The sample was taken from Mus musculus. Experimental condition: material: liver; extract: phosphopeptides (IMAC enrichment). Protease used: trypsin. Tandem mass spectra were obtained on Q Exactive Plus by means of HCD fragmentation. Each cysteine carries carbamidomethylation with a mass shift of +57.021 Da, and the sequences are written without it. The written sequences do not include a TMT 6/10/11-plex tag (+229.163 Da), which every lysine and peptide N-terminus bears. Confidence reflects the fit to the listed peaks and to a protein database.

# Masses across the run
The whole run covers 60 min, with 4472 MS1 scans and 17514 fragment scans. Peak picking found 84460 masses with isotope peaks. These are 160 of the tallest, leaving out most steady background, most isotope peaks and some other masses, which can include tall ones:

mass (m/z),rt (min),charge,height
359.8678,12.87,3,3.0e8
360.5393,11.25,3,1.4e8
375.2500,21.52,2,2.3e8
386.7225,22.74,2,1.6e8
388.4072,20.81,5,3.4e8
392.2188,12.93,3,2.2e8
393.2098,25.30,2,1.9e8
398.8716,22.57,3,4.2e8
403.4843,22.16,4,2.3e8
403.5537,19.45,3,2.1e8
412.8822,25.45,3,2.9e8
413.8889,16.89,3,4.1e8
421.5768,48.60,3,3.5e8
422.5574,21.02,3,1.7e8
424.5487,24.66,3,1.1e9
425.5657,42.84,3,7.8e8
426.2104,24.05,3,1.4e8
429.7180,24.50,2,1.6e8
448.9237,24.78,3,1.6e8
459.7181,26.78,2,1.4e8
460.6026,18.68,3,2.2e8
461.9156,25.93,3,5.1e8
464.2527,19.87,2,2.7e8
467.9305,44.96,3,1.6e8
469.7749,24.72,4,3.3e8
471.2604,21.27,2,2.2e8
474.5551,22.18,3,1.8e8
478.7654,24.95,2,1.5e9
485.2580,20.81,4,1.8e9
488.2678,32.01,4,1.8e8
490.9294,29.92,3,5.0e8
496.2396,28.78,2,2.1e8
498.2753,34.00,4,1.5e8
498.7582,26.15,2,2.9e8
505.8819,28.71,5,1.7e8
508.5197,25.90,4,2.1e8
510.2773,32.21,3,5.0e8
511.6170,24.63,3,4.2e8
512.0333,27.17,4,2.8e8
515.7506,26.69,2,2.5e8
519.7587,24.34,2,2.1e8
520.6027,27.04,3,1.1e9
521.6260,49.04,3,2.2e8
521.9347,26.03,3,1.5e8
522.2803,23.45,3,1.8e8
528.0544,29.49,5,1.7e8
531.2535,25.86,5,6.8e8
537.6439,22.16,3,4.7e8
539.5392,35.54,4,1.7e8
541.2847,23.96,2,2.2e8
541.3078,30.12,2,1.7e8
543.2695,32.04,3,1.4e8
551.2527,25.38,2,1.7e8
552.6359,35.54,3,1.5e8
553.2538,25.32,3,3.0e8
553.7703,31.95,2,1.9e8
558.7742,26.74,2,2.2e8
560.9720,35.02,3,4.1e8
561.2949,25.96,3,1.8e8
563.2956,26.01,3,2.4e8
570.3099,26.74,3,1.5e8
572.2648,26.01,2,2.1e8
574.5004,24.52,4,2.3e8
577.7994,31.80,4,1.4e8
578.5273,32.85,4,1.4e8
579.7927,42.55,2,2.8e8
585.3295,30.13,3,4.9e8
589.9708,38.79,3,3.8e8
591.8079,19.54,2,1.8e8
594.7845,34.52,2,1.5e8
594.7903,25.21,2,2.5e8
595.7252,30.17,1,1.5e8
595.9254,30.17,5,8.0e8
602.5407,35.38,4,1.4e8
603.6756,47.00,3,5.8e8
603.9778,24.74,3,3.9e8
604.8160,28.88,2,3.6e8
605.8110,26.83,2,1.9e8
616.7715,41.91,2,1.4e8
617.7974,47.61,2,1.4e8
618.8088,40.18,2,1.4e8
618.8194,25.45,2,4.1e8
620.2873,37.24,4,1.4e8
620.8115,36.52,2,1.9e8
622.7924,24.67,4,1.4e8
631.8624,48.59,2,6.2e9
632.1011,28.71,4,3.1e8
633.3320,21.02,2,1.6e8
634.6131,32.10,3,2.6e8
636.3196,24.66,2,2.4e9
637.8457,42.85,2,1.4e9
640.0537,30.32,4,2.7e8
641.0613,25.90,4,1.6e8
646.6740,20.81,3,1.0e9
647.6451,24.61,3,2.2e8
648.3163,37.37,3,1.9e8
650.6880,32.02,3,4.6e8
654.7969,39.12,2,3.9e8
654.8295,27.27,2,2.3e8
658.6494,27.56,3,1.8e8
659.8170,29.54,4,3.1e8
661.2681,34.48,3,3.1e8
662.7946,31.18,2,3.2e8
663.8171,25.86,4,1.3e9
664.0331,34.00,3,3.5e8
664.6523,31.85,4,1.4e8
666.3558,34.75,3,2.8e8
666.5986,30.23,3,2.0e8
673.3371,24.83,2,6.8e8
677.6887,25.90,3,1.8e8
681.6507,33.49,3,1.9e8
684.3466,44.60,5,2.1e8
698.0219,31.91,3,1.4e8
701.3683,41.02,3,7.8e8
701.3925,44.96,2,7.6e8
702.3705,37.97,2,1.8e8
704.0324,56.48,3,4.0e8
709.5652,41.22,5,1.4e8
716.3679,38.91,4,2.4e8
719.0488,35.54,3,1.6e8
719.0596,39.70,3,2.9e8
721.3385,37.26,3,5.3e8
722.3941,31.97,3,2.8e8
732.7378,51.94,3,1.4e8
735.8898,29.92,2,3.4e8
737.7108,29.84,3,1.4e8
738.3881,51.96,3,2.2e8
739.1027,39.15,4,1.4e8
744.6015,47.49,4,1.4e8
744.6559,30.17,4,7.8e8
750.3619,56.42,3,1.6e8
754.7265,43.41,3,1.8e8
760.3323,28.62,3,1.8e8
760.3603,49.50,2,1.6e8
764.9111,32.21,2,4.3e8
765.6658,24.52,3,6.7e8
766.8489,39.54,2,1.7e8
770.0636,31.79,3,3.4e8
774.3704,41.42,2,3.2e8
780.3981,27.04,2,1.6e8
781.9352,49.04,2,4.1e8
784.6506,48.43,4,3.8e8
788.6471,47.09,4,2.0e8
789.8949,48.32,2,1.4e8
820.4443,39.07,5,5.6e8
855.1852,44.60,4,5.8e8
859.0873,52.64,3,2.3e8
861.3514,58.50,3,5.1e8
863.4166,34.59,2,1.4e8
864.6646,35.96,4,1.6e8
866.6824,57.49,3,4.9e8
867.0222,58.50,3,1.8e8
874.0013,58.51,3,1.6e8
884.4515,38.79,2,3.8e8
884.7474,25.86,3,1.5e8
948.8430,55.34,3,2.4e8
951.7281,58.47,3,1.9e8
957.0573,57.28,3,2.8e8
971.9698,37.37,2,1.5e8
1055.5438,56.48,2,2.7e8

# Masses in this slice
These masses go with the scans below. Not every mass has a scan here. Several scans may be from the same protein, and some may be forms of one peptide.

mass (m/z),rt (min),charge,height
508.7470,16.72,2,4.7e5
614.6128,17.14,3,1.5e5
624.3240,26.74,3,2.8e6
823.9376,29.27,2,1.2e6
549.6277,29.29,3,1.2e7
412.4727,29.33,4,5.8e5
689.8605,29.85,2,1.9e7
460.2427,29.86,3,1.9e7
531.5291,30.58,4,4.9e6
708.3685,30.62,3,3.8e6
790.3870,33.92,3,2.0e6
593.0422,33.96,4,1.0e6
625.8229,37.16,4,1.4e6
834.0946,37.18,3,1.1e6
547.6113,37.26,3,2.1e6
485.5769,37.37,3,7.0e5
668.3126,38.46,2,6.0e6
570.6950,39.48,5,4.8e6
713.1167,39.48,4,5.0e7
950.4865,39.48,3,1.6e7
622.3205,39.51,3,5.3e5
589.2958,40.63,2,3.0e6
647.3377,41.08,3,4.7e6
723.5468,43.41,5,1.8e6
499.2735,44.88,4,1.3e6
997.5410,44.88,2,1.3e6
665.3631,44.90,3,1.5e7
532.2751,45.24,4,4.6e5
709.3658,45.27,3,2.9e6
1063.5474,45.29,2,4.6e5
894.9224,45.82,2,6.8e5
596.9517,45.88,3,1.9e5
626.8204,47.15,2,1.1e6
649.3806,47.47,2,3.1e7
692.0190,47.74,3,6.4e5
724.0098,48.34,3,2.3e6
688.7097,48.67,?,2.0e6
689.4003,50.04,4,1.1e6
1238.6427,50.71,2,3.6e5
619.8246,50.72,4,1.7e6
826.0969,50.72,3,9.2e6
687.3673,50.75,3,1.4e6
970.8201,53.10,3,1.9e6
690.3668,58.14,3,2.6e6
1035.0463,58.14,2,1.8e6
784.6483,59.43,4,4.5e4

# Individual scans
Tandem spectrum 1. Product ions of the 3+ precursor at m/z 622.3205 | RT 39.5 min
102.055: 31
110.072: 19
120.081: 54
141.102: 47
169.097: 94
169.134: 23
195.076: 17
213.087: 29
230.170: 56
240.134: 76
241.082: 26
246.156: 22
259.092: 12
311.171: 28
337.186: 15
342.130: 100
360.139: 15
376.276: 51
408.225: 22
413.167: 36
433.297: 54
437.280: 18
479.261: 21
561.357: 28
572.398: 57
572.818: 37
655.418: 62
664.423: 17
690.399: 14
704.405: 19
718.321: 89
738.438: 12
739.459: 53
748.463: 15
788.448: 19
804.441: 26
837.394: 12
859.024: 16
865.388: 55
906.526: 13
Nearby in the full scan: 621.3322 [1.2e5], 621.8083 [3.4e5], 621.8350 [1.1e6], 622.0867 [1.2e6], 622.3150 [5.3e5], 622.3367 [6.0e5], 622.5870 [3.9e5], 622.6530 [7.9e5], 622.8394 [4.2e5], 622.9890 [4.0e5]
Ions assigned:
y(1)	376.28
y(2)	433.30
y(3)	561.36
y(4)	690.40
y(5)	804.44
b(5)	718.32
b(6)	865.39
y(4)-NH3^2+	337.19
a(6)	837.39
internal PVN	311.17
immonium E	102.06
immonium F	120.08
tag ion	230.17
Proposed peptides:
1. SGDNDFPVNEQGK - 99%
From: Aldo-keto reductase family 1 member C13 (Akr1c13, Q8VC28)

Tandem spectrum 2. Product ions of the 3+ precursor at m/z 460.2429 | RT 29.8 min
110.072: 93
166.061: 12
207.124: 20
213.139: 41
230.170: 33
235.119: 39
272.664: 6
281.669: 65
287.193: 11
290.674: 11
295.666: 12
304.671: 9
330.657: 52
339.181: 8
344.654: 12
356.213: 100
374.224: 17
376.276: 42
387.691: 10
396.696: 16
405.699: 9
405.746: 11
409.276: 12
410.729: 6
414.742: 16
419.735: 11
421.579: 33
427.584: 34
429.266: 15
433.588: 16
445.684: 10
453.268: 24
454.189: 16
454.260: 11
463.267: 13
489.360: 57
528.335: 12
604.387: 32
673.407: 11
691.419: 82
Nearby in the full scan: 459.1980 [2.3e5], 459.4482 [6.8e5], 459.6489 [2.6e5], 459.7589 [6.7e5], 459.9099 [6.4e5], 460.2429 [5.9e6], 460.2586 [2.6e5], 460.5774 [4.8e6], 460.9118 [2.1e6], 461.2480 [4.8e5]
Ions assigned:
y(1)	376.28
y(2)	489.36
y(3)	604.39
y(4)	691.42
y(5)^2+	414.74
y(6)^2+	463.27
b(1)	287.19
b(2)	454.19
b(4)^2+	344.65
b(6)^2+	445.68
y(4)-H2O	673.41
y(6)-H2O^2+	454.26
b(2)-H3PO4	356.21
b(3)-H3PO4	453.27
b(4)-H3PO4^2+	295.67
b(5)-H3PO4^2+	339.18
b(6)-H3PO4^2+	396.70
prec-H3PO4^3+	427.58
internal PH-CO	207.12
internal PH	235.12
immonium H	110.07
tag ion	230.17
Proposed peptides:
1. GS[Phospho]PHSDLK - 99%
From: Nuclear receptor corepressor 1 (Ncor1, Q60974)

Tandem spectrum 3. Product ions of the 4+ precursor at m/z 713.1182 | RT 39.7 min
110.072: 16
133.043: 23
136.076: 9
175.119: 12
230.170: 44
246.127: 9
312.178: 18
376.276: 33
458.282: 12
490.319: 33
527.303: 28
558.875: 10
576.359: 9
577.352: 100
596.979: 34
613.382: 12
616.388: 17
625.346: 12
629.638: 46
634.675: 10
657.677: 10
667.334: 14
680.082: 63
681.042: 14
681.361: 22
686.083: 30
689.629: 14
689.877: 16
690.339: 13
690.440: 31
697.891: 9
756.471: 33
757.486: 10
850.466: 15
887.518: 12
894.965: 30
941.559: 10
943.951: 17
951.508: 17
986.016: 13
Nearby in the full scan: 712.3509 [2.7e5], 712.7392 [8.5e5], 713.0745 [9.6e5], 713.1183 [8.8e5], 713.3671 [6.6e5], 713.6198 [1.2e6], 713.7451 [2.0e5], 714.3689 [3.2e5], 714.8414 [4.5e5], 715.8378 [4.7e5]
Ions assigned:
y(1)	376.28
y(2)	490.32
y(3)	577.35
y(4)	690.44
y(5)	850.47
b(4)^2+	558.88
b(5)^2+	616.39
b(10)^2+	943.95
b(10)^3+	629.64
b(11)^3+	667.33
b(10)-H3PO4^2+	894.97
b(11)-H3PO4^2+	951.51
immonium C(cam)	133.04
tag ion	230.17
Proposed peptides:
1. KKGDDS[Phospho]DEEDLCISNK - 99%
From: StAR-related lipid transfer protein 13 (Stard13, Q923Q2)

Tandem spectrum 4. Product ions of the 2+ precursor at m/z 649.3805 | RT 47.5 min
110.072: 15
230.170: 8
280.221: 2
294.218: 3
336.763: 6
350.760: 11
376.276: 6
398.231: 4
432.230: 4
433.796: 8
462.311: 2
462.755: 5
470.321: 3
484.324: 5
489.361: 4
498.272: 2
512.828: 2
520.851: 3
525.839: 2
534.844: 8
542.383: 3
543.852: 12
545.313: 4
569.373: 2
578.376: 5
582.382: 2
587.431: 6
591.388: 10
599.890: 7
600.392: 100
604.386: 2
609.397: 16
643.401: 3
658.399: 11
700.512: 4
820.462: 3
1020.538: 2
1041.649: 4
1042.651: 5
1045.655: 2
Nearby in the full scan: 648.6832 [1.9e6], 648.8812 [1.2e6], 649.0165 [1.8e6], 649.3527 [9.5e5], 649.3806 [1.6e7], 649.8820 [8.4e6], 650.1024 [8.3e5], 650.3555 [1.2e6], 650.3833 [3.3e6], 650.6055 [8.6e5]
Ions assigned:
b(1)	587.43
b(2)	700.51
b(4)-H3PO4^2+	433.80
b(5)-H3PO4^2+	484.32
b(6)-H3PO4^2+	534.84
prec-H3PO4^2+	600.39
tag ion	230.17
Proposed peptides:
1. KLPS[Phospho]TTL - 85%
From: Ribosomal protein S6 kinase alpha-1 (Rps6ka1, P18653)

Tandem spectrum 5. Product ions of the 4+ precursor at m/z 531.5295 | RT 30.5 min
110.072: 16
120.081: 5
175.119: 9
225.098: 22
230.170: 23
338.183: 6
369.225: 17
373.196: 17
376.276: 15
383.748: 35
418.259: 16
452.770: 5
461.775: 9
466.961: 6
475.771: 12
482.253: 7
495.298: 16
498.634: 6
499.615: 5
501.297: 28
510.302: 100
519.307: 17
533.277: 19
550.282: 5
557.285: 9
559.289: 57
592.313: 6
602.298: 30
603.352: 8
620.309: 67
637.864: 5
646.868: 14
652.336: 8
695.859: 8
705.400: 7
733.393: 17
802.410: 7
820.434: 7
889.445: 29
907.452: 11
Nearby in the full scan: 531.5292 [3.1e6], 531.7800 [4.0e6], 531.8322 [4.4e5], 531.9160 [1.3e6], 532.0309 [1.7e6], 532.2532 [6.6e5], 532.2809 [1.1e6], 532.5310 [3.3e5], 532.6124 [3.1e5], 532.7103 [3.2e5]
Ions assigned:
y(1)	376.28
y(4)^2+	383.75
y(7)^2+	559.29
y(7)^3+	373.20
y(9)^2+	652.34
y(10)^2+	695.86
b(3)	533.28
b(4)	620.31
b(5)	733.39
b(6)	820.43
b(7)	907.45
y(5)-H3PO4^2+	418.26
y(6)-H3PO4^2+	461.78
y(7)-H3PO4^2+	510.30
y(7)-H2O^2+	550.28
y(9)-H3PO4^2+	603.35
y(10)-H3PO4^2+	646.87
b(4)-H2O	602.30
b(6)-H2O	802.41
b(7)-H2O	889.45
a(4)	592.31
a(5)	705.40
immonium H	110.07
tag ion	230.17
Proposed peptides:
1. SSESLSSVPSS[Phospho]PHRK - 98%
From: Protein DOP1B (Dop1b, Q3UHQ6)

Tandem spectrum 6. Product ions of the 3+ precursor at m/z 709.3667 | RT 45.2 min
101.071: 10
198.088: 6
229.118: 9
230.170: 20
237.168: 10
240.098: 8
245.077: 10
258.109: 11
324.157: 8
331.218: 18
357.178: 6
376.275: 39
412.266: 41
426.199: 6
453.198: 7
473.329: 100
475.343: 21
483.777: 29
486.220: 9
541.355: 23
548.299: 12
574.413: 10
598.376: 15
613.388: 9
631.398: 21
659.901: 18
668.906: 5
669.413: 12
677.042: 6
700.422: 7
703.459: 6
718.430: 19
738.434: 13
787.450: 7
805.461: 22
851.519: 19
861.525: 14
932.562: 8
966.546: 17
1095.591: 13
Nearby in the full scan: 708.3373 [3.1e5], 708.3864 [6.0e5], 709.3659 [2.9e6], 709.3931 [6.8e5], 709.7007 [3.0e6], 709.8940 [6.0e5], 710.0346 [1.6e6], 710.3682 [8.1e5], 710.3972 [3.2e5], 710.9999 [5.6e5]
Ions assigned:
y(1)	376.28
y(2)	473.33
y(2)^2+	237.17
y(4)	631.40
y(5)	718.43
y(6)	805.46
b(1)	331.22
b(3)	541.36
b(4)	598.38
b(5)	669.41
y(4)-H2O	613.39
y(5)-H2O	700.42
y(6)-H2O	787.45
b(6)-H3PO4	738.43
b(7)-H3PO4	851.52
b(8)-H3PO4	966.55
b(9)-H3PO4	1095.59
internal LD	229.12
internal EQ-H2O	240.10
internal DE	245.08
internal EQ	258.11
internal LDEQ	486.22
immonium Q	101.07
tag ion	230.17
Proposed peptides:
1. TPLGAS[Phospho]LDEQSSGTPK - 99%
From: Protein ITPRID2 (Itprid2, Q922B9)

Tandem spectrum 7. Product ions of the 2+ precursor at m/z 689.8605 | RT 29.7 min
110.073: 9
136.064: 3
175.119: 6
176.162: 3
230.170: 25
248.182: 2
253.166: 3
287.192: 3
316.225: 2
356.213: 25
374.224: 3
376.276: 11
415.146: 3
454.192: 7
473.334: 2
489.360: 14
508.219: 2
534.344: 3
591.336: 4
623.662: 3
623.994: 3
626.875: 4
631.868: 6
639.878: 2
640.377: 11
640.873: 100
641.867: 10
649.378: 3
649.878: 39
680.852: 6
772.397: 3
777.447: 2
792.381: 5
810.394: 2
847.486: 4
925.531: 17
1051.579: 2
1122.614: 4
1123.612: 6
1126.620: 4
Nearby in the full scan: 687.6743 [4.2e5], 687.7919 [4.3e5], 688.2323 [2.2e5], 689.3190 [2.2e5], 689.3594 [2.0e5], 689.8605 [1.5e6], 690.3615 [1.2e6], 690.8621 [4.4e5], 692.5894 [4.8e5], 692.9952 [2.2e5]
The same neutral mass as scan 2, in a different charge state and at about the same time. Shared peaks include scan 2's b(1), b(2), y(1) and y(2).
Ions assigned:
y(1)	376.28
y(2)	489.36
y(6)	925.53
b(1)	287.19
b(2)	454.19
b(2)-H3PO4	356.21
b(6)-H3PO4	792.38
prec-H3PO4^2+	640.87
prec-H2O^2+	680.85
immonium H	110.07
tag ion	230.17
Proposed peptides:
1. GS[Phospho]PHSDLK - 98%
From: Nuclear receptor corepressor 1 (Ncor1, Q60974)

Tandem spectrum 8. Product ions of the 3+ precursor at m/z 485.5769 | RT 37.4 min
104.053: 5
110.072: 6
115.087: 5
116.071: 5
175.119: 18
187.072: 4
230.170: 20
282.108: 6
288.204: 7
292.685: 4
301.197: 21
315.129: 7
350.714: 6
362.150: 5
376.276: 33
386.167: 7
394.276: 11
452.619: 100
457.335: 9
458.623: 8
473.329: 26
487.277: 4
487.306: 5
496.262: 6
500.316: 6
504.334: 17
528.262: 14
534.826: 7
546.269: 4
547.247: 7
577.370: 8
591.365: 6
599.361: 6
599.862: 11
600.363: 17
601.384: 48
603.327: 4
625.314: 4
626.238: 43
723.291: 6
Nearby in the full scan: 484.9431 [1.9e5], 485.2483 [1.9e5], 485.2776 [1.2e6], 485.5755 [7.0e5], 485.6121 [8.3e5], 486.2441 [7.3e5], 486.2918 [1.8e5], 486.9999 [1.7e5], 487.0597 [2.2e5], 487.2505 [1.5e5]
Ions assigned:
y(1)	376.28
y(2)	504.33
y(3)	601.38
y(3)^2+	301.20
b(4)	626.24
b(5)	723.29
y(2)-NH3	487.31
y(3)-NH3^2+	292.69
b(4)-H3PO4	528.26
b(5)-H3PO4	625.31
immonium M	104.05
tag ion	230.17
Proposed peptides:
1. GS[Phospho]GDPMPQK - 99%
From: Pecanex-like protein 3 (Pcnx3, Q8VI59)

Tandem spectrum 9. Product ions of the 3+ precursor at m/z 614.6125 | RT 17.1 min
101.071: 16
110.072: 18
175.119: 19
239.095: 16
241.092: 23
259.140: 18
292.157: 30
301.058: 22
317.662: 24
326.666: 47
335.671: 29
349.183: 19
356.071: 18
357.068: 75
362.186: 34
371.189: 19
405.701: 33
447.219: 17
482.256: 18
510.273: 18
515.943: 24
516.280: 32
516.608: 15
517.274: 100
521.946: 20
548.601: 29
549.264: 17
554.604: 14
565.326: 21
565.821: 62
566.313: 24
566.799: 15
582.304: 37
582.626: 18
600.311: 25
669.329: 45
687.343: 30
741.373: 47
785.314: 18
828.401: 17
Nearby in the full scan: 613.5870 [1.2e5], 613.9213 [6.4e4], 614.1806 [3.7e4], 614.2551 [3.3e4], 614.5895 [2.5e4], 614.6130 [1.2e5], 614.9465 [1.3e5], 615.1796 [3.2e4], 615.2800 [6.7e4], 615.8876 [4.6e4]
Ions assigned:
y(1)	175.12
y(3)	349.18
y(5)	517.27
y(5)^2+	259.14
y(7)	785.31
b(2)	482.26
b(3)^2+	292.16
b(4)^2+	335.67
b(5)	741.37
b(5)^2+	371.19
b(6)	828.40
y(6)-H3PO4	600.31
y(7)-H3PO4	687.34
b(4)-H2O^2+	326.67
b(5)-H2O^2+	362.19
b(6)-H2O^2+	405.70
immonium Q	101.07
immonium H	110.07
Proposed peptides:
1. HDTSASTQST[Phospho]PASSR - 95%
From: Spectrin beta chain, non-erythrocytic 1 (Sptbn1, Q62261)

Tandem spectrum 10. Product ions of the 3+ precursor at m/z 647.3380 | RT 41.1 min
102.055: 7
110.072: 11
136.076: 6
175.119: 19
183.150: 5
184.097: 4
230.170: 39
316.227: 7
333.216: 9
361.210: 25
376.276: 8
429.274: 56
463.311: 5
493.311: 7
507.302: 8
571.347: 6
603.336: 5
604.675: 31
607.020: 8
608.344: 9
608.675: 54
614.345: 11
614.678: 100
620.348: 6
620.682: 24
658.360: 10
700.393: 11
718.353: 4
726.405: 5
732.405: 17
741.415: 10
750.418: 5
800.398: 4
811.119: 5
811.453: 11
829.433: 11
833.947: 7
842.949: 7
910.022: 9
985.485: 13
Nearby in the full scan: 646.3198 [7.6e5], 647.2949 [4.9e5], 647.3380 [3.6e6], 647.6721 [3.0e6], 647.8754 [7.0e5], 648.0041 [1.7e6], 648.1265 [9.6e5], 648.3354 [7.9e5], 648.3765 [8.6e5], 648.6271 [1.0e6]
Ions assigned:
y(1)	175.12
y(3)^2+	316.23
y(5)^2+	429.27
b(1)	361.21
b(3)	571.35
b(4)	700.39
b(5)	829.43
y(7)-H3PO4^2+	507.30
y(11)-H3PO4^2+	741.42
b(7)-H3PO4	985.49
a(1)	333.22
prec-H3PO4^3+	614.68
immonium E	102.06
tag ion	230.17
Proposed peptides:
1. MPIEESS[Phospho]PEKVR - 80%
2. MPIEES[Phospho]SPEKVR - 20%
From: Nuclear receptor corepressor 1 (Ncor1, Q60974)

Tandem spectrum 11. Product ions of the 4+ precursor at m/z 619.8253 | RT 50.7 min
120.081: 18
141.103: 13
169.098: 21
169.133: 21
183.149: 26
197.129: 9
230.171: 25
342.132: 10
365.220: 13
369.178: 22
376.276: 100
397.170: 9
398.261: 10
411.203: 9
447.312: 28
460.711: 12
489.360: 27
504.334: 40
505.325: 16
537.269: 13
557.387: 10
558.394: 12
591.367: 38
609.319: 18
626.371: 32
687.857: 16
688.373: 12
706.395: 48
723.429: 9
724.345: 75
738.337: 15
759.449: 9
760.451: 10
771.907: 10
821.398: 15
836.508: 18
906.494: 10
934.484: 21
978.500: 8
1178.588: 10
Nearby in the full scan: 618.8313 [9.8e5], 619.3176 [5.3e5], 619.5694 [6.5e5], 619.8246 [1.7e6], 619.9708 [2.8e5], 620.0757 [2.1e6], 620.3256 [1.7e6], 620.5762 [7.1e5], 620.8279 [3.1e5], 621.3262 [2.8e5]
Ions assigned:
y(1)	376.28
y(2)	447.31
y(3)	504.33
y(4)	591.37
y(5)	706.40
y(10)	1178.59
y(12)^2+	687.86
y(14)^2+	771.91
b(1)	397.17
b(3)	609.32
b(4)	724.35
b(5)	821.40
b(6)	934.48
y(5)-H2O	688.37
b(2)-H3PO4	398.26
b(4)-H3PO4	626.37
b(5)-H3PO4	723.43
b(6)-H3PO4	836.51
a(1)	369.18
a(6)	906.49
internal PA-CO	141.10
internal PA	169.10
internal PV-CO	169.13
internal PV	197.13
internal PAPV	365.22
internal PAPVGD	537.27
tag ion	230.17
Proposed peptides:
1. S[Phospho]VIDPIPAPVGDSNVDSGAK - 99%
From: Serine/threonine-protein kinase PAK 2 (Pak2, Q8CIN4)

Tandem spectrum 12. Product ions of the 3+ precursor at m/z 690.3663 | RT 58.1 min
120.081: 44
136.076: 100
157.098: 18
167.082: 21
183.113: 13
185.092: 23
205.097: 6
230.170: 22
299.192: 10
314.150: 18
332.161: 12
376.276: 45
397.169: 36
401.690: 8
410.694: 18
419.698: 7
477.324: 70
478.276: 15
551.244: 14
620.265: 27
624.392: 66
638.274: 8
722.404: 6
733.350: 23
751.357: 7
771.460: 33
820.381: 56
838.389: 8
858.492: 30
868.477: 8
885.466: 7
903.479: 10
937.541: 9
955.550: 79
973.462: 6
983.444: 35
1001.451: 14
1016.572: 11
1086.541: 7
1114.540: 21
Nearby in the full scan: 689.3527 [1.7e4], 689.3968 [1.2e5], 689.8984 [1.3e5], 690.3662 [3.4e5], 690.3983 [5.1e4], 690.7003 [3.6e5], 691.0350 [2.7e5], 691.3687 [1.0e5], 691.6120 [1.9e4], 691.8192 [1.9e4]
Ions assigned:
y(1)	376.28
y(2)	477.32
y(3)	624.39
y(4)	771.46
y(5)	858.49
y(6)	955.55
y(6)^2+	478.28
b(1)	397.17
b(3)	551.24
b(4)	638.27
b(5)	751.36
b(6)	838.39
b(7)	1001.45
b(8)	1114.54
y(6)-H2O	937.54
b(4)-H2O	620.27
b(5)-H2O	733.35
b(6)-H2O	820.38
b(7)-H3PO4	903.48
b(7)-H2O	983.44
a(7)	973.46
a(8)	1086.54
internal PS-CO	157.10
internal PS-H2O	167.08
internal PS	185.09
internal PSF-H2O	314.15
internal PSF	332.16
immonium F	120.08
immonium Y	136.08
tag ion	230.17
Proposed peptides:
1. S[Phospho]PGSISYLPSFFTK - 99%
From: Nuclear receptor corepressor 1 (Ncor1, Q60974)

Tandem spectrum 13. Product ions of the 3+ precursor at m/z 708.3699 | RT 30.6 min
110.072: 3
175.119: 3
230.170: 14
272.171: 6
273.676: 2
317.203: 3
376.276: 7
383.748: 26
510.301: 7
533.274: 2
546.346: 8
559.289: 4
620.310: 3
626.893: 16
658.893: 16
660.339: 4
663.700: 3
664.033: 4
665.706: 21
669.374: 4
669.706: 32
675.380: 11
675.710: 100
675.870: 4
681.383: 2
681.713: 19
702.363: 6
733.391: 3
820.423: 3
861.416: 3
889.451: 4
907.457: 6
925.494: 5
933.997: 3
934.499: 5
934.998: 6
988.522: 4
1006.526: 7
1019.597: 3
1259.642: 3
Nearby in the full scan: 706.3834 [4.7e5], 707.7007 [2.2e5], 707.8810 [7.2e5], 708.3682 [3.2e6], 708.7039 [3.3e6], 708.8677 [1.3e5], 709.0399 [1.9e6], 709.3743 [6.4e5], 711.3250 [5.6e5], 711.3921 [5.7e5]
Same neutral mass as scan 5, at another charge and at about the same time. Recurring here: that scan's b(3), b(4), b(5), b(6), b(7), y(1), y(4)^2+ and y(7)^2+.
Ions assigned:
y(1)	376.28
y(4)^2+	383.75
y(7)^2+	559.29
b(1)	317.20
b(3)	533.27
b(4)	620.31
b(5)	733.39
b(6)	820.42
b(7)	907.46
b(8)	1006.53
y(7)-H3PO4	1019.60
y(7)-H3PO4^2+	510.30
b(7)-H2O	889.45
b(8)-H2O	988.52
b(11)-H3PO4	1259.64
prec-H3PO4^3+	675.71
prec-H2O^3+	702.36
immonium H	110.07
tag ion	230.17
Proposed peptides:
1. SSESLSSVPSS[Phospho]PHRK - 75%
2. SSESLSSVPS[Phospho]SPHRK - 25%
From: Protein DOP1B (Dop1b, Q3UHQ6)

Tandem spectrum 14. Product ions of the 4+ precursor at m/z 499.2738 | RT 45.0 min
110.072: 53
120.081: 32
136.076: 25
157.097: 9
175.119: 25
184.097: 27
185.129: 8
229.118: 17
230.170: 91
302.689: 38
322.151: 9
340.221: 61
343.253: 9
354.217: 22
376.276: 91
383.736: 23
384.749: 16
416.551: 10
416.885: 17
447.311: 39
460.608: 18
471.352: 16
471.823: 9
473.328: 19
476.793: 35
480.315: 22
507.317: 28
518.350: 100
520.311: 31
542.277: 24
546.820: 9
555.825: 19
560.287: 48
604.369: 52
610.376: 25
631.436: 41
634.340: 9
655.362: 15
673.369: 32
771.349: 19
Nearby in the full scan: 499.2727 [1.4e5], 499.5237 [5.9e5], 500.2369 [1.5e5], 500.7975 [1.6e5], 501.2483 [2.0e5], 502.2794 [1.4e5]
Ions assigned:
y(1)	376.28
y(2)	447.31
y(3)	518.35
y(4)	631.44
y(5)^2+	384.75
y(7)^2+	476.79
y(8)^2+	520.31
y(9)^2+	555.83
b(5)	771.35
y(9)-H2O^2+	546.82
b(4)-H3PO4	560.29
b(5)-H3PO4	673.37
internal LA	185.13
internal PSH	322.15
immonium H	110.07
tag ion	230.17
Proposed peptides:
1. SSS[Phospho]SLLASPSHIAAK - 35%
2. SS[Phospho]SSLLASPSHIAAK - 30%
3. SSSS[Phospho]LLASPSHIAAK - 20%
4. S[Phospho]SSSLLASPSHIAAK - 10%
From: Extended synaptotagmin-2 (Esyt2, Q3TZZ7)

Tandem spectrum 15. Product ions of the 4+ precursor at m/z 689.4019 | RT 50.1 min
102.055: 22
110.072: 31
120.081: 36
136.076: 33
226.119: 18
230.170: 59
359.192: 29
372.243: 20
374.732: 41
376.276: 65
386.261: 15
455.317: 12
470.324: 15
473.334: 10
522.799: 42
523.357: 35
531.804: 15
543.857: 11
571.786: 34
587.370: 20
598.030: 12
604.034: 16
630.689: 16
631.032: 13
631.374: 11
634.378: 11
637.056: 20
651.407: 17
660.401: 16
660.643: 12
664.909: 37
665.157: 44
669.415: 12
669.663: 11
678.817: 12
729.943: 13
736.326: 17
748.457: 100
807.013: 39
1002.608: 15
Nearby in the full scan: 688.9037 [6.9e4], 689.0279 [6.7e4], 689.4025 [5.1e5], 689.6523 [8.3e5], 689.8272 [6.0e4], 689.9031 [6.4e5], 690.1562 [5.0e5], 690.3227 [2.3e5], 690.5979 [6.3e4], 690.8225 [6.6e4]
Ions assigned:
y(1)	376.28
y(3)	651.41
y(4)	748.46
y(4)^2+	374.73
y(10)^2+	807.01
b(5)^2+	571.79
y(3)-NH3	634.38
b(3)-H3PO4^2+	372.24
b(5)-H3PO4^2+	522.80
prec-H3PO4^4+	664.91
internal PQ	226.12
internal PK	455.32
immonium F	120.08
tag ion	230.17
prec-H3PO4^4+ isotope	665.16
Proposed peptides:
1. KSS[Phospho]WDPKPITVPQFK - 55%
2. KS[Phospho]SWDPKPITVPQFK - 35%
From: Protein DOP1B (Dop1b, Q3UHQ6)

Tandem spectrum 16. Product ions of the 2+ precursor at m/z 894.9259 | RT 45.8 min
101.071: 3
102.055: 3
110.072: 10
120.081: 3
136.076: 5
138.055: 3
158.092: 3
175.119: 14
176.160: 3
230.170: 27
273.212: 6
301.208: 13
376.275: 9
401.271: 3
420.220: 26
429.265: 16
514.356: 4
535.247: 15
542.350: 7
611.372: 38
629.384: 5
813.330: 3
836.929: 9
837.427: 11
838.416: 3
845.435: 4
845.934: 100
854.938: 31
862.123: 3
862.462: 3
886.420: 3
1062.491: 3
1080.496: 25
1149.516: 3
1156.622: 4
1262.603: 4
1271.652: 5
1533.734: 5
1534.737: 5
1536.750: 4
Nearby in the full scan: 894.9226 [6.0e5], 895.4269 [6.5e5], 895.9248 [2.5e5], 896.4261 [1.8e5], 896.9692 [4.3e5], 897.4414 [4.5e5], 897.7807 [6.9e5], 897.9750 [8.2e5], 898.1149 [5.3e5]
Ions assigned:
y(1)	175.12
y(4)	420.22
y(5)	535.25
y(7)	813.33
y(10)	1080.50
b(1)	301.21
b(2)	429.27
b(3)	542.35
y(1)-NH3	158.09
y(10)-H2O	1062.49
y(11)-H3PO4	1149.52
y(12)-H3PO4	1262.60
b(4)-H3PO4	611.37
b(9)-H3PO4	1156.62
b(10)-H3PO4	1271.65
a(1)	273.21
a(2)	401.27
a(3)	514.36
prec-H3PO4^2+	845.93
immonium Q	101.07
immonium Y	136.08
tag ion	230.17
Proposed peptides:
1. AQLS[Phospho]PGLYDDSSAR - 99%
From: Nuclear receptor corepressor 1 (Ncor1, Q60974)

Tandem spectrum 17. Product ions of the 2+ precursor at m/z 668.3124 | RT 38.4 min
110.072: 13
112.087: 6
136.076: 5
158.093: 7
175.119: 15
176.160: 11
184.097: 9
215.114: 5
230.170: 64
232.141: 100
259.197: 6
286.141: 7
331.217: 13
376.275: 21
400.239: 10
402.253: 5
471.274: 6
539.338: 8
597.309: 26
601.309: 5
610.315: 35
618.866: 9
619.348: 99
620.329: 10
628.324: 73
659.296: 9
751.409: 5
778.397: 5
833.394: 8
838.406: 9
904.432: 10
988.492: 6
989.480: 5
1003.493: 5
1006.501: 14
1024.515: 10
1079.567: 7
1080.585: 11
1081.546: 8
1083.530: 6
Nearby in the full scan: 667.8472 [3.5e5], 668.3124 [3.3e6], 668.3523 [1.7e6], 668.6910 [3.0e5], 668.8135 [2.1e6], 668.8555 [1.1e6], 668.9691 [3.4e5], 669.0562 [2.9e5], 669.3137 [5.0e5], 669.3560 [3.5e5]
Ions assigned:
y(1)	175.12
y(2)	232.14
y(7)	838.41
b(1)	331.22
y(1)-NH3	158.09
y(2)-NH3	215.11
b(2)-H3PO4	400.24
b(5)-H3PO4	778.40
b(7)-H3PO4	1006.50
prec-H2O^2+	659.30
internal LDG	286.14
immonium R-NH3	112.09
immonium Y	136.08
tag ion	230.17
Proposed peptides:
1. TS[Phospho]YTNLDGR - 95%
From: 5-hydroxyisourate hydrolase (Urah, Q9CRB3)

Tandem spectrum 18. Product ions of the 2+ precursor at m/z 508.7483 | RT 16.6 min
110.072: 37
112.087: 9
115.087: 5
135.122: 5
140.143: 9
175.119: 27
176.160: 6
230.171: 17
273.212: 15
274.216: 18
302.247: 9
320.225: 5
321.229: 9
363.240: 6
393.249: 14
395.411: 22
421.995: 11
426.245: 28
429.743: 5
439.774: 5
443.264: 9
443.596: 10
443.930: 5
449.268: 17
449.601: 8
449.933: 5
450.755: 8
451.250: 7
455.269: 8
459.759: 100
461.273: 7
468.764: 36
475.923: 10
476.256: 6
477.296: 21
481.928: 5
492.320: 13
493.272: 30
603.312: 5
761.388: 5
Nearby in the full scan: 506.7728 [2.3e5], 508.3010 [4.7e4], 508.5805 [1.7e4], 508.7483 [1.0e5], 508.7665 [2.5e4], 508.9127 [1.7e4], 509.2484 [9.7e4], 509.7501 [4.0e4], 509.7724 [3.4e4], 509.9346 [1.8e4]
Ions assigned:
y(1)	175.12
y(4)	426.25
b(3)-H3PO4	493.27
prec-H3PO4^2+	459.76
immonium H	110.07
immonium R-NH3	112.09
tag ion	230.17
Proposed peptides:
1. GHS[Phospho]PPGR - 35%
From: Pecanex-like protein 3 (Pcnx3, Q8VI59), if the peptide is right

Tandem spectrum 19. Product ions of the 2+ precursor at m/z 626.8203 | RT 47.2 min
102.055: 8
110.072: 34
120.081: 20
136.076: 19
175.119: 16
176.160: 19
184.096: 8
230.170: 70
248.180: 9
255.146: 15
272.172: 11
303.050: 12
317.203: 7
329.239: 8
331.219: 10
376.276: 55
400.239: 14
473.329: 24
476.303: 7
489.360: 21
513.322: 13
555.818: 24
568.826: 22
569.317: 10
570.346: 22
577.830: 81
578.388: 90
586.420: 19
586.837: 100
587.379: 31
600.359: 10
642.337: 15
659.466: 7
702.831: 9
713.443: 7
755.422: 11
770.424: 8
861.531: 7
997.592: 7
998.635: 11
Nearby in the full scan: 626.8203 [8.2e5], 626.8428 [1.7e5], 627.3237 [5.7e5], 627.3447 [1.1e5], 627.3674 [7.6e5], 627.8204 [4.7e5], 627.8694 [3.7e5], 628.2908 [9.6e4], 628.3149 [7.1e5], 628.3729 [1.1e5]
Ions assigned:
y(1)	175.12
y(2)	272.17
y(5)	642.34
y(6)	755.42
b(1)	331.22
y(2)-NH3	255.15
b(2)-H3PO4	400.24
b(3)-H3PO4	513.32
prec-H3PO4^2+	577.83
tag ion	230.17
Proposed peptides:
1. TS[Phospho]LPCIPR - 98%
From: cGMP-inhibited 3',5'-cyclic phosphodiesterase 3A (Pde3a, Q9Z0X4)

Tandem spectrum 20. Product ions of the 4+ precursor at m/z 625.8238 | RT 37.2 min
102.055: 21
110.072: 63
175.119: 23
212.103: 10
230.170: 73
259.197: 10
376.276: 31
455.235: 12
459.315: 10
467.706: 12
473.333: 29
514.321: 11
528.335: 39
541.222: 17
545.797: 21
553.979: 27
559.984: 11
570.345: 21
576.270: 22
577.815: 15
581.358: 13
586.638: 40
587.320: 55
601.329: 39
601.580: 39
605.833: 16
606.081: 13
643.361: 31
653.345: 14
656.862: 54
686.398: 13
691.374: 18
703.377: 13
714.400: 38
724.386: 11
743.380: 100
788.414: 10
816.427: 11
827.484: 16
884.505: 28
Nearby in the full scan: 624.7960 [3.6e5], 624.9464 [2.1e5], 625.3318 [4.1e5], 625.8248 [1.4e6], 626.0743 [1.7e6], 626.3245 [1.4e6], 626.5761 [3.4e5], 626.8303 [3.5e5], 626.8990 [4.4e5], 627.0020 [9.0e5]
Ions assigned:
y(1)	175.12
y(9)	743.38
y(12)^2+	656.86
b(3)	514.32
b(4)	643.36
b(5)	714.40
b(6)	827.48
b(7)	884.51
b(12)^3+	586.64
y(13)-H3PO4^2+	691.37
y(15)-H3PO4^2+	788.41
b(9)-H3PO4^2+	545.80
prec-H3PO4^4+	601.33
internal PGG	212.10
internal PKD	570.35
immonium E	102.06
immonium H	110.07
tag ion	230.17
prec-H3PO4^4+ isotope	601.58
Proposed peptides:
1. NVAEALGHS[Phospho]PKDPGGGGGSVR - 90%
From: Interferon regulatory factor 2-binding protein 1 (Irf2bp1, Q8R3Y8)

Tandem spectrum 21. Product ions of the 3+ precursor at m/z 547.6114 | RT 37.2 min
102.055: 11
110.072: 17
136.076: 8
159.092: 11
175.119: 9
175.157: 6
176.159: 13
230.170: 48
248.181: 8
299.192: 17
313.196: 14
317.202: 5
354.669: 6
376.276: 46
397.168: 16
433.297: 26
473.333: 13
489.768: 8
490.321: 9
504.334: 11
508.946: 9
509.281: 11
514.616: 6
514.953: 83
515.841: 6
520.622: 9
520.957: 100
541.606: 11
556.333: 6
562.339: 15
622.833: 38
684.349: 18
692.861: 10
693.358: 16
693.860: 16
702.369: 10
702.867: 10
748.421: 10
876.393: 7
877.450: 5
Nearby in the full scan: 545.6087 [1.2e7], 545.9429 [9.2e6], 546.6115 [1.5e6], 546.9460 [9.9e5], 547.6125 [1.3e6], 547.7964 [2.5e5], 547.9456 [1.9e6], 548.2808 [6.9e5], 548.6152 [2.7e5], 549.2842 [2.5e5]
Ions assigned:
y(1)	376.28
y(2)	433.30
y(3)	562.34
y(4)	748.42
y(8)^2+	622.83
b(1)	397.17
prec-H3PO4^3+	514.95
prec-H2O^3+	541.61
immonium E	102.06
immonium W	159.09
tag ion	230.17
Proposed peptides:
1. S[Phospho]PNREWEGK - 99%
From: a variant or close relative of Nuclear receptor corepressor 1 (Ncor1, Q60974)

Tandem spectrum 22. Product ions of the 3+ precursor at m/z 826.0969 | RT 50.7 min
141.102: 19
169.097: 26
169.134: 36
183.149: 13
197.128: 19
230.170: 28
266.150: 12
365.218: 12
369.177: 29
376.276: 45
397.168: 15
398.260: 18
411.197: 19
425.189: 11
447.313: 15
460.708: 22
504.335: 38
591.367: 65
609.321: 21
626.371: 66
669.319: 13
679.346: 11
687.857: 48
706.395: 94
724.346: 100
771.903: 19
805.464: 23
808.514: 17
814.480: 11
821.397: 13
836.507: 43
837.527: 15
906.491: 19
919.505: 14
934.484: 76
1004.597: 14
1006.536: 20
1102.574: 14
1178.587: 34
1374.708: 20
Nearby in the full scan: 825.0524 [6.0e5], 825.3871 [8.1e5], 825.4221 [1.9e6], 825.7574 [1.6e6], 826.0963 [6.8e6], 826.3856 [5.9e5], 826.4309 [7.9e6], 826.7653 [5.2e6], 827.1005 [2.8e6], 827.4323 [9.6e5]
Same neutral mass as scan 11, in a different charge state and at about the same time. Shared peaks include scan 11's y(1), y(2), y(3), y(4), y(5), y(10), y(12)^2+ and y(14)^2+.
Ions assigned:
y(1)	376.28
y(2)	447.31
y(3)	504.34
y(4)	591.37
y(5)	706.40
y(6)	805.46
y(7)	919.51
y(8)	1006.54
y(10)	1178.59
y(12)	1374.71
y(12)^2+	687.86
y(14)^2+	771.90
b(1)	397.17
b(3)	609.32
b(4)	724.35
b(5)	821.40
b(6)	934.48
b(8)	1102.57
y(12)-NH3^2+	679.35
b(2)-H3PO4	398.26
b(4)-H3PO4	626.37
b(6)-H3PO4	836.51
b(8)-H3PO4	1004.60
a(1)	369.18
a(6)	906.49
internal PA-CO	141.10
internal PA	169.10
internal PV-CO	169.13
internal PV	197.13
internal PAP	266.15
internal PAPV	365.22
tag ion	230.17
Proposed peptides:
1. S[Phospho]VIDPIPAPVGDSNVDSGAK - 99%
From: Serine/threonine-protein kinase PAK 2 (Pak2, Q8CIN4)

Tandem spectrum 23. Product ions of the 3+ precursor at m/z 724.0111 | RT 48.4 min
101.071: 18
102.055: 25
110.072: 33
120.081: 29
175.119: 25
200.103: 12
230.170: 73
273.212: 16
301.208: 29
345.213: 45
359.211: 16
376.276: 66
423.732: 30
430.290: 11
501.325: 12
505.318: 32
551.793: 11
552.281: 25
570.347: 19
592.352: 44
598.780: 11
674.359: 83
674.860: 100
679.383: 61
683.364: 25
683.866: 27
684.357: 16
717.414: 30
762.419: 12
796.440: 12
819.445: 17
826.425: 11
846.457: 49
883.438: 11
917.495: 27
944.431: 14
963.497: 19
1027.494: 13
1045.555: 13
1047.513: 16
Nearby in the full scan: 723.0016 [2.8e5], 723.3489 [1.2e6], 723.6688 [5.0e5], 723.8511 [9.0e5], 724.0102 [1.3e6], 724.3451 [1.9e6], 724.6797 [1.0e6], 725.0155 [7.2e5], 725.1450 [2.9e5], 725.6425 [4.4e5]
Ions assigned:
y(1)	376.28
y(2)	505.32
y(3)	592.35
y(4)	679.38
y(5)	826.43
y(6)	883.44
y(8)	1027.49
b(2)	430.29
b(3)	501.33
b(6)	944.43
y(5)-CH4SO	762.42
y(6)-CH4SO	819.45
y(8)-CH4SO	963.50
b(4)-H3PO4	570.35
b(5)-H3PO4	717.41
b(6)-H3PO4	846.46
b(7)-H3PO4	917.50
b(8)-H3PO4	1045.56
immonium Q	101.07
immonium E	102.06
immonium F	120.08
tag ion	230.17
Proposed peptides:
1. SLAS[Phospho]FEAQGSGM[Oxidation]SSEK - 99%
From: Protein ITPRID2 (Itprid2, Q922B9)

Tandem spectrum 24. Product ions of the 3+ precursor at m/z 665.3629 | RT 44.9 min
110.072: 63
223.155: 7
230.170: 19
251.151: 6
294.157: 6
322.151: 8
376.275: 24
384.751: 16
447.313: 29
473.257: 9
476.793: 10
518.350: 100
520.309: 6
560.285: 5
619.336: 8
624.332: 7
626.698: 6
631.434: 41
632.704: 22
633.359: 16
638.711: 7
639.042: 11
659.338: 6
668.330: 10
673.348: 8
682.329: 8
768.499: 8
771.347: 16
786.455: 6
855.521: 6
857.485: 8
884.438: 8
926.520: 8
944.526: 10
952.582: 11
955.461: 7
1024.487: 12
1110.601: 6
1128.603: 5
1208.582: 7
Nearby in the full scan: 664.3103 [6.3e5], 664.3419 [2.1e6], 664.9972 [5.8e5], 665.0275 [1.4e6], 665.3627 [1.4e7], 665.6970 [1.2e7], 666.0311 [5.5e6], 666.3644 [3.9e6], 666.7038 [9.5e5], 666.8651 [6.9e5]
Ions assigned:
y(1)	376.28
y(2)	447.31
y(3)	518.35
y(4)	631.43
y(5)	768.50
y(5)^2+	384.75
y(6)	855.52
y(7)	952.58
y(7)^2+	476.79
y(8)^2+	520.31
b(5)	771.35
b(6)	884.44
b(7)	955.46
b(11)^2+	682.33
b(3)-H3PO4	473.26
b(4)-H3PO4	560.29
b(6)-H3PO4	786.46
b(7)-H3PO4	857.49
b(8)-H3PO4	944.53
b(8)-H2O	1024.49
b(10)-H3PO4	1128.60
b(10)-H2O	1208.58
prec-H3PO4^3+	632.70
internal HI-CO	223.16
internal HI	251.15
internal PSH	322.15
immonium H	110.07
tag ion	230.17
Proposed peptides:
1. S[Phospho]SSSLLASPSHIAAK - 35%
2. SSS[Phospho]SLLASPSHIAAK - 30%
3. SS[Phospho]SSLLASPSHIAAK - 20%
4. SSSS[Phospho]LLASPSHIAAK - 10%
From: Extended synaptotagmin-2 (Esyt2, Q3TZZ7)

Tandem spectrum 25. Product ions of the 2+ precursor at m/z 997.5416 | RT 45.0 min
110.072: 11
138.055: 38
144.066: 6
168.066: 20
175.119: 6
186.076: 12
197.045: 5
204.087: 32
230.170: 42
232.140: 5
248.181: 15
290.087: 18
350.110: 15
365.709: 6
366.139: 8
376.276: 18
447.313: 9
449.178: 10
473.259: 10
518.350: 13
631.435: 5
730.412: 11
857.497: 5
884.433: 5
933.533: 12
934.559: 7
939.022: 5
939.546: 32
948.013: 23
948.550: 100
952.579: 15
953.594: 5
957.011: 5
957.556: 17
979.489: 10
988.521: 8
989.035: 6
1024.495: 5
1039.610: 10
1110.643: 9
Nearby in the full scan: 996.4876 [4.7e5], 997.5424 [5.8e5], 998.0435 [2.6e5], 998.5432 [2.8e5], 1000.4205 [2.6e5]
Ions assigned:
y(1)	376.28
y(2)	447.31
y(3)	518.35
y(4)	631.44
y(7)	952.58
y(8)	1039.61
y(9)	1110.64
b(6)	884.43
y(7)-H2O	934.56
b(3)-H3PO4	473.26
b(7)-H3PO4	857.50
b(8)-H2O	1024.50
prec-H3PO4^2+	948.55
prec-NH3^2+	989.04
immonium H	110.07
tag ion	230.17
Proposed peptides:
1. SSS[Phospho]SLLASPSHIAAK - 35%
2. SS[Phospho]SSLLASPSHIAAK - 25%
3. S[Phospho]SSSLLASPSHIAAK - 20%
4. SSSS[Phospho]LLASPSHIAAK - 15%
From: Extended synaptotagmin-2 (Esyt2, Q3TZZ7)

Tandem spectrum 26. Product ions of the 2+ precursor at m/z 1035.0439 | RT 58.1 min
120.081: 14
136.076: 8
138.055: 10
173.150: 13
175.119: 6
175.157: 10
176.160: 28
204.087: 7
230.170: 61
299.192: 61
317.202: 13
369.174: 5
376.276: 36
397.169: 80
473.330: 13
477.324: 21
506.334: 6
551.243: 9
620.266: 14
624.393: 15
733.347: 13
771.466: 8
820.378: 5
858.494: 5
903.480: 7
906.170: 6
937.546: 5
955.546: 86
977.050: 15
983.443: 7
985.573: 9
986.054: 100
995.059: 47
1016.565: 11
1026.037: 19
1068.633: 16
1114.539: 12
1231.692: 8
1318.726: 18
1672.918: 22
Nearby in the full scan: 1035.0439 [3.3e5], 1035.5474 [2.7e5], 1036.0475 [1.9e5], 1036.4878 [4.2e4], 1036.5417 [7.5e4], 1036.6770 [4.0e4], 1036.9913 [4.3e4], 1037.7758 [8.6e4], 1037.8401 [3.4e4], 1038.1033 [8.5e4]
The same neutral mass as scan 12, in a different charge state and at about the same time. The peaks in common include scan 12's b(3), b(8), y(1), y(2), y(3), y(4), y(5) and y(6).
Ions assigned:
y(1)	376.28
y(2)	477.32
y(3)	624.39
y(4)	771.47
y(5)	858.49
y(6)	955.55
y(7)	1068.63
y(8)	1231.69
y(9)	1318.73
y(13)	1672.92
b(1)	397.17
b(3)	551.24
b(8)	1114.54
b(4)-H2O	620.27
b(5)-H2O	733.35
b(6)-H2O	820.38
b(7)-H3PO4	903.48
b(7)-H2O	983.44
b(8)-H3PO4	1016.57
a(1)	369.17
prec-H3PO4^2+	986.05
prec-H2O^2+	1026.04
immonium F	120.08
immonium Y	136.08
tag ion	230.17
Proposed peptides:
1. S[Phospho]PGSISYLPSFFTK - 99%
From: Nuclear receptor corepressor 1 (Ncor1, Q60974)

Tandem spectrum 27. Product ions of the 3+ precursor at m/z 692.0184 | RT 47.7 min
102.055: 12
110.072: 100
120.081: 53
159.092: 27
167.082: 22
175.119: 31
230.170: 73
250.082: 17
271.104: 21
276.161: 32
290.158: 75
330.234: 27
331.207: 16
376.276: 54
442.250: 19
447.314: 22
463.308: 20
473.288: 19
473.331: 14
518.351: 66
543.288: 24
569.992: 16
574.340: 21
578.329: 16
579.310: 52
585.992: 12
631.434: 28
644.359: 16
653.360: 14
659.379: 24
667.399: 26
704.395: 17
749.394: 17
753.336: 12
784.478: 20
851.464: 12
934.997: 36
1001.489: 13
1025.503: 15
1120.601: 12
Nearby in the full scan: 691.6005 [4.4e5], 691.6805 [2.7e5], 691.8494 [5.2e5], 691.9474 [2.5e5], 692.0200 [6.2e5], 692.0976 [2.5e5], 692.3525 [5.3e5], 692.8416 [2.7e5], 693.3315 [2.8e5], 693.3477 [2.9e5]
Ions assigned:
y(1)	376.28
y(2)	447.31
y(3)	518.35
y(4)	631.43
b(5)-H3PO4	753.34
immonium H	110.07
tag ion	230.17
Proposed peptides:
1. SS[Phospho]SS[Phospho]LLASPSHIAAK - 15%
2. SSS[Phospho]S[Phospho]LLASPSHIAAK - 15%
3. SSS[Phospho]SLLAS[Phospho]PSHIAAK - 15%
4. SS[Phospho]S[Phospho]SLLASPSHIAAK - 10%
From: Extended synaptotagmin-2 (Esyt2, Q3TZZ7), if the peptide is right

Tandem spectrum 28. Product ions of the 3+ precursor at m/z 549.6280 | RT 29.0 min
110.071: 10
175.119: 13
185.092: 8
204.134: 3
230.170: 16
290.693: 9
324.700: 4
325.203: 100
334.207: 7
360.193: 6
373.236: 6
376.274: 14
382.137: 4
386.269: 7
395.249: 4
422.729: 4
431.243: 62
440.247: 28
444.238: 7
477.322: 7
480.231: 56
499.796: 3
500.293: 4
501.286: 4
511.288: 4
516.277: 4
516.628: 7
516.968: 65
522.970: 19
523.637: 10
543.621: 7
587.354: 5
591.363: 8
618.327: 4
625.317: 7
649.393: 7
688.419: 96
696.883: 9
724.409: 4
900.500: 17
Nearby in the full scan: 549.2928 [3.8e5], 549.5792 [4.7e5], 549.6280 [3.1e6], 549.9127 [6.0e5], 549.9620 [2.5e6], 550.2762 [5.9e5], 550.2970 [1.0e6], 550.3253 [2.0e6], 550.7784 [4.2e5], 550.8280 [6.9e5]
Ions assigned:
y(1)	376.27
y(2)	477.32
y(3)	591.36
y(4)	688.42
y(6)	900.50
b(1)	386.27
b(3)^2+	290.69
b(6)^2+	480.23
b(4)-H3PO4	649.39
b(4)-H3PO4^2+	325.20
b(6)-H3PO4^2+	431.24
prec-H3PO4^3+	516.97
prec-H2O^3+	543.62
tag ion	230.17
Proposed peptides:
1. RPPS[Phospho]PDPNTK - 99%
From: Spectrin beta chain, non-erythrocytic 1 (Sptbn1, Q62261)

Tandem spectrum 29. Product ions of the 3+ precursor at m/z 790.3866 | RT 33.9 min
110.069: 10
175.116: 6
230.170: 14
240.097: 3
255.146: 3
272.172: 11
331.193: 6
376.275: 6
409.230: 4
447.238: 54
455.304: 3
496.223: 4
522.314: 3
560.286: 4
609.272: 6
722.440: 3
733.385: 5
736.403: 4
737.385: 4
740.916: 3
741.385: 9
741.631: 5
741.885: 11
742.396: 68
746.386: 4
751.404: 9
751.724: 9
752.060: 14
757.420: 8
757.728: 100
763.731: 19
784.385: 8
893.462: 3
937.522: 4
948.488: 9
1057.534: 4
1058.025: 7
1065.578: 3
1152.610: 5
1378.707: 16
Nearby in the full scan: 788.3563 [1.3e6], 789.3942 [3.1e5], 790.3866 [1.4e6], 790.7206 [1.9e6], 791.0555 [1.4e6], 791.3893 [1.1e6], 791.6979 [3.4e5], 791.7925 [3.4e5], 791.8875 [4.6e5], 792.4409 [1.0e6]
Ions assigned:
y(1)	175.12
y(2)	272.17
y(3)	409.23
y(4)	522.31
y(8)	937.52
y(9)	1065.58
y(10)	1152.61
y(12)	1378.71
b(4)^2+	331.19
b(6)^2+	496.22
b(8)^2+	609.27
y(2)-NH3	255.15
b(6)-H3PO4	893.46
b(6)-H3PO4^2+	447.24
b(8)-H3PO4^2+	560.29
prec-H3PO4^3+	757.73
prec-H2O^3+	784.39
immonium H	110.07
tag ion	230.17
Proposed peptides:
1. TSSRYS[Phospho]PESQSQTVLHPR - 95%
From: Nuclear receptor corepressor 1 (Ncor1, Q60974)

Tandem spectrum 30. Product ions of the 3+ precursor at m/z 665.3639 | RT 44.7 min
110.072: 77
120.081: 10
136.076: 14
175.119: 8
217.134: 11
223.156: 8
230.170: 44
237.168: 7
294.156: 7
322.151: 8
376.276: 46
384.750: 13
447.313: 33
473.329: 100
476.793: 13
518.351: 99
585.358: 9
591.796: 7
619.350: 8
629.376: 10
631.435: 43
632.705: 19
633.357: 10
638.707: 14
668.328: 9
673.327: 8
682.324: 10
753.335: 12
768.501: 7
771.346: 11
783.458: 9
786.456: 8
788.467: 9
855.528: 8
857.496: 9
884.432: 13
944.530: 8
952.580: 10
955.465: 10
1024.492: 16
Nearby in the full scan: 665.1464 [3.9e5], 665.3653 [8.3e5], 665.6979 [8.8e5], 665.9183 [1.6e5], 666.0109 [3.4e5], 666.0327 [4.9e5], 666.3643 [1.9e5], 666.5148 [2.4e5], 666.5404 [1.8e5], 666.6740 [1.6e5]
Ions assigned:
y(1)	376.28
y(2)	447.31
y(3)	518.35
y(4)	631.44
y(5)	768.50
y(5)^2+	384.75
y(6)	855.53
y(7)	952.58
y(7)^2+	476.79
b(5)	771.35
b(6)	884.43
b(7)	955.47
b(11)^2+	682.32
b(5)-H2O	753.34
b(6)-H3PO4	786.46
b(7)-H3PO4	857.50
b(8)-H3PO4	944.53
b(8)-H2O	1024.49
b(11)-H2O^2+	673.33
prec-H3PO4^3+	632.71
internal PSH	322.15
immonium H	110.07
tag ion	230.17
Proposed peptides:
1. S[Phospho]SSSLLASPSHIAAK - 35%
2. SSS[Phospho]SLLASPSHIAAK - 30%
3. SS[Phospho]SSLLASPSHIAAK - 25%
4. SSSS[Phospho]LLASPSHIAAK - 5%
From: Extended synaptotagmin-2 (Esyt2, Q3TZZ7)

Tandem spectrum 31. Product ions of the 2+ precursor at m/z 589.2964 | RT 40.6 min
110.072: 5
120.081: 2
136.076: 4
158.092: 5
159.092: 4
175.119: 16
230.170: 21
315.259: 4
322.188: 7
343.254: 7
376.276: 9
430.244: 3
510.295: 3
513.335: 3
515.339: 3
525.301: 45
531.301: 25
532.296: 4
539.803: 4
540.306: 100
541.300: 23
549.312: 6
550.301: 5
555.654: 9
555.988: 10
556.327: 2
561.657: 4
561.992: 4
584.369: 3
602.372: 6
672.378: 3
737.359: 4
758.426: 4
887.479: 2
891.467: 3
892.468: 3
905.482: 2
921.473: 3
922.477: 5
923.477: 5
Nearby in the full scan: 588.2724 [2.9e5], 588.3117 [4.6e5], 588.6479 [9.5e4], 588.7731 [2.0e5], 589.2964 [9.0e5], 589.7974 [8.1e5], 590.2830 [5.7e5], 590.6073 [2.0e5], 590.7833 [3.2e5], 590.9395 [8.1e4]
Ions assigned:
y(1)	175.12
y(2)	322.19
b(1)	343.25
b(3)	515.34
b(4)	602.37
y(1)-NH3	158.09
y(7)-H3PO4	737.36
b(6)-H3PO4	758.43
a(1)	315.26
prec-H3PO4^2+	540.31
immonium F	120.08
tag ion	230.17
Proposed peptides:
1. ITASSS[Phospho]FR - 65%
2. ITASS[Phospho]SFR - 25%
3. ITAS[Phospho]SSFR - 5%
From: Endophilin-A2 (Sh3gl1, Q62419)

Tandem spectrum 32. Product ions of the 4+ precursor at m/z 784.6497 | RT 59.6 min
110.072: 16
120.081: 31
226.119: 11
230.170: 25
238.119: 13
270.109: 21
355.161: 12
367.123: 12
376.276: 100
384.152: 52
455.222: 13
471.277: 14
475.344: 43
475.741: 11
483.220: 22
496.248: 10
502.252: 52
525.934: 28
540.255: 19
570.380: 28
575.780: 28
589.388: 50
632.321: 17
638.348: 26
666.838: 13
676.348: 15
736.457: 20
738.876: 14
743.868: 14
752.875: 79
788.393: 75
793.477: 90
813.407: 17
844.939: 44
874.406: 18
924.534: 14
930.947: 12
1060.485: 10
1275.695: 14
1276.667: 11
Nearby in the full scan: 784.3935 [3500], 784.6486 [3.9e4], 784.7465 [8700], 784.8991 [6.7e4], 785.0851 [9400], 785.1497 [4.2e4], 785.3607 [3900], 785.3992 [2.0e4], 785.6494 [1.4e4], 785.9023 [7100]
Ions assigned: none made
Proposed peptides: no reliable match

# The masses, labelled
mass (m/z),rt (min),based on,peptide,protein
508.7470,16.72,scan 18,GHS[Phospho]PPGR (only a guess),"Pcnx3, if the peptide is right"
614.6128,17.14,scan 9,HDTSASTQST[Phospho]PASSR,Sptbn1
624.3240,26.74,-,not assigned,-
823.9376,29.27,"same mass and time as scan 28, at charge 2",RPPS[Phospho]PDPNTK,Sptbn1
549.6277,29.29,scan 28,RPPS[Phospho]PDPNTK,Sptbn1
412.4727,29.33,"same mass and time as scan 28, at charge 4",RPPS[Phospho]PDPNTK,Sptbn1
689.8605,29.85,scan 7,GS[Phospho]PHSDLK,Ncor1
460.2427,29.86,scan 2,GS[Phospho]PHSDLK,Ncor1
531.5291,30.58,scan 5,SSESLSSVPSS[Phospho]PHRK,Dop1b
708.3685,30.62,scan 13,SSESLSSVPSS[Phospho]PHRK (site uncertain),Dop1b
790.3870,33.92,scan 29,TSSRYS[Phospho]PESQSQTVLHPR,Ncor1
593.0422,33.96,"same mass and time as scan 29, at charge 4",TSSRYS[Phospho]PESQSQTVLHPR,Ncor1
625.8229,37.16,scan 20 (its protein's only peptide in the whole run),NVAEALGHS[Phospho]PKDPGGGGGSVR,Irf2bp1 (rests on one peptide)
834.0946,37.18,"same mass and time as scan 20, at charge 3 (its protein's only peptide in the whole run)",NVAEALGHS[Phospho]PKDPGGGGGSVR,Irf2bp1 (rests on one peptide)
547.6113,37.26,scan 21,S[Phospho]PNREWEGK,a variant or close relative of Ncor1
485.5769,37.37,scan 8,GS[Phospho]GDPMPQK,Pcnx3
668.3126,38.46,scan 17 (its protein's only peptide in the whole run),TS[Phospho]YTNLDGR,Urah (rests on one peptide)
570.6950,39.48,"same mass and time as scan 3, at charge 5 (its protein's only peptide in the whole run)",KKGDDS[Phospho]DEEDLCISNK,Stard13 (rests on one peptide)
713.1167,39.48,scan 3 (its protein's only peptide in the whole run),KKGDDS[Phospho]DEEDLCISNK,Stard13 (rests on one peptide)
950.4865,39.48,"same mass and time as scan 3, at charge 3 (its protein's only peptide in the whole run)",KKGDDS[Phospho]DEEDLCISNK,Stard13 (rests on one peptide)
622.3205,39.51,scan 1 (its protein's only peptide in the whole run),SGDNDFPVNEQGK,Akr1c13 (rests on one peptide)
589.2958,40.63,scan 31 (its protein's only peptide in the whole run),ITASSS[Phospho]FR (site uncertain),Sh3gl1 (rests on one peptide)
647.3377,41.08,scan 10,MPIEESS[Phospho]PEKVR (site uncertain),Ncor1
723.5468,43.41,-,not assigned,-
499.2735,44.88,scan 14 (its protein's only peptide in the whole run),SSS[Phospho]SLLASPSHIAAK (site uncertain),Esyt2 (rests on one peptide)
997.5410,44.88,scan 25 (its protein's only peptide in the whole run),SSS[Phospho]SLLASPSHIAAK (site uncertain),Esyt2 (rests on one peptide)
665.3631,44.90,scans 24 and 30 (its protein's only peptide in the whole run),S[Phospho]SSSLLASPSHIAAK (site uncertain),Esyt2 (rests on one peptide)
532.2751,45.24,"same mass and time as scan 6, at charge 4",TPLGAS[Phospho]LDEQSSGTPK,Itprid2
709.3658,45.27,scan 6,TPLGAS[Phospho]LDEQSSGTPK,Itprid2
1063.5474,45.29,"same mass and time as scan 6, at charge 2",TPLGAS[Phospho]LDEQSSGTPK,Itprid2
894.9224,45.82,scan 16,AQLS[Phospho]PGLYDDSSAR,Ncor1
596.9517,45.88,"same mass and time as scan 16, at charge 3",AQLS[Phospho]PGLYDDSSAR,Ncor1
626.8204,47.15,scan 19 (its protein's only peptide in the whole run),TS[Phospho]LPCIPR,Pde3a (rests on one peptide)
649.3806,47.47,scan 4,KLPS[Phospho]TTL,Rps6ka1
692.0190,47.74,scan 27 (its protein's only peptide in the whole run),SS[Phospho]SS[Phospho]LLASPSHIAAK (only a guess),"Esyt2, if the peptide is right (rests on one peptide)"
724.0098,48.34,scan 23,SLAS[Phospho]FEAQGSGM[Oxidation]SSEK,Itprid2
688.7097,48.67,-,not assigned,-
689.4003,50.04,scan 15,KSS[Phospho]WDPKPITVPQFK (site uncertain),Dop1b
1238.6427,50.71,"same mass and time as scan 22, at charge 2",S[Phospho]VIDPIPAPVGDSNVDSGAK,Pak2
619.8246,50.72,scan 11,S[Phospho]VIDPIPAPVGDSNVDSGAK,Pak2
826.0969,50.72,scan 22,S[Phospho]VIDPIPAPVGDSNVDSGAK,Pak2
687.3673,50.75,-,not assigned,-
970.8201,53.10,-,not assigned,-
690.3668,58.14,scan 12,S[Phospho]PGSISYLPSFFTK,Ncor1
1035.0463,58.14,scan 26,S[Phospho]PGSISYLPSFFTK,Ncor1
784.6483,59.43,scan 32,not assigned,-

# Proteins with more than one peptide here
- Scans 2, 7, 10, 12, 16, 21, 26 and 29: 6 peptides of Nuclear receptor corepressor 1 (Ncor1, Q60974) or of its close relatives.
- Scans 5, 13 and 15: 2 peptides of Protein DOP1B (Dop1b, Q3UHQ6). These scans cover residues 677-691 and 709-723 of its 2295 residues.
- Scans 6 and 23: 2 peptides of Protein ITPRID2 (Itprid2, Q922B9). These scans cover residues 85-100 and 664-679 of its 1252 residues.
- Scans 9 and 28: 2 peptides of Spectrin beta chain, non-erythrocytic 1 (Sptbn1, Q62261). These scans cover residues 2099-2108 and 2310-2324 of its 2363 residues.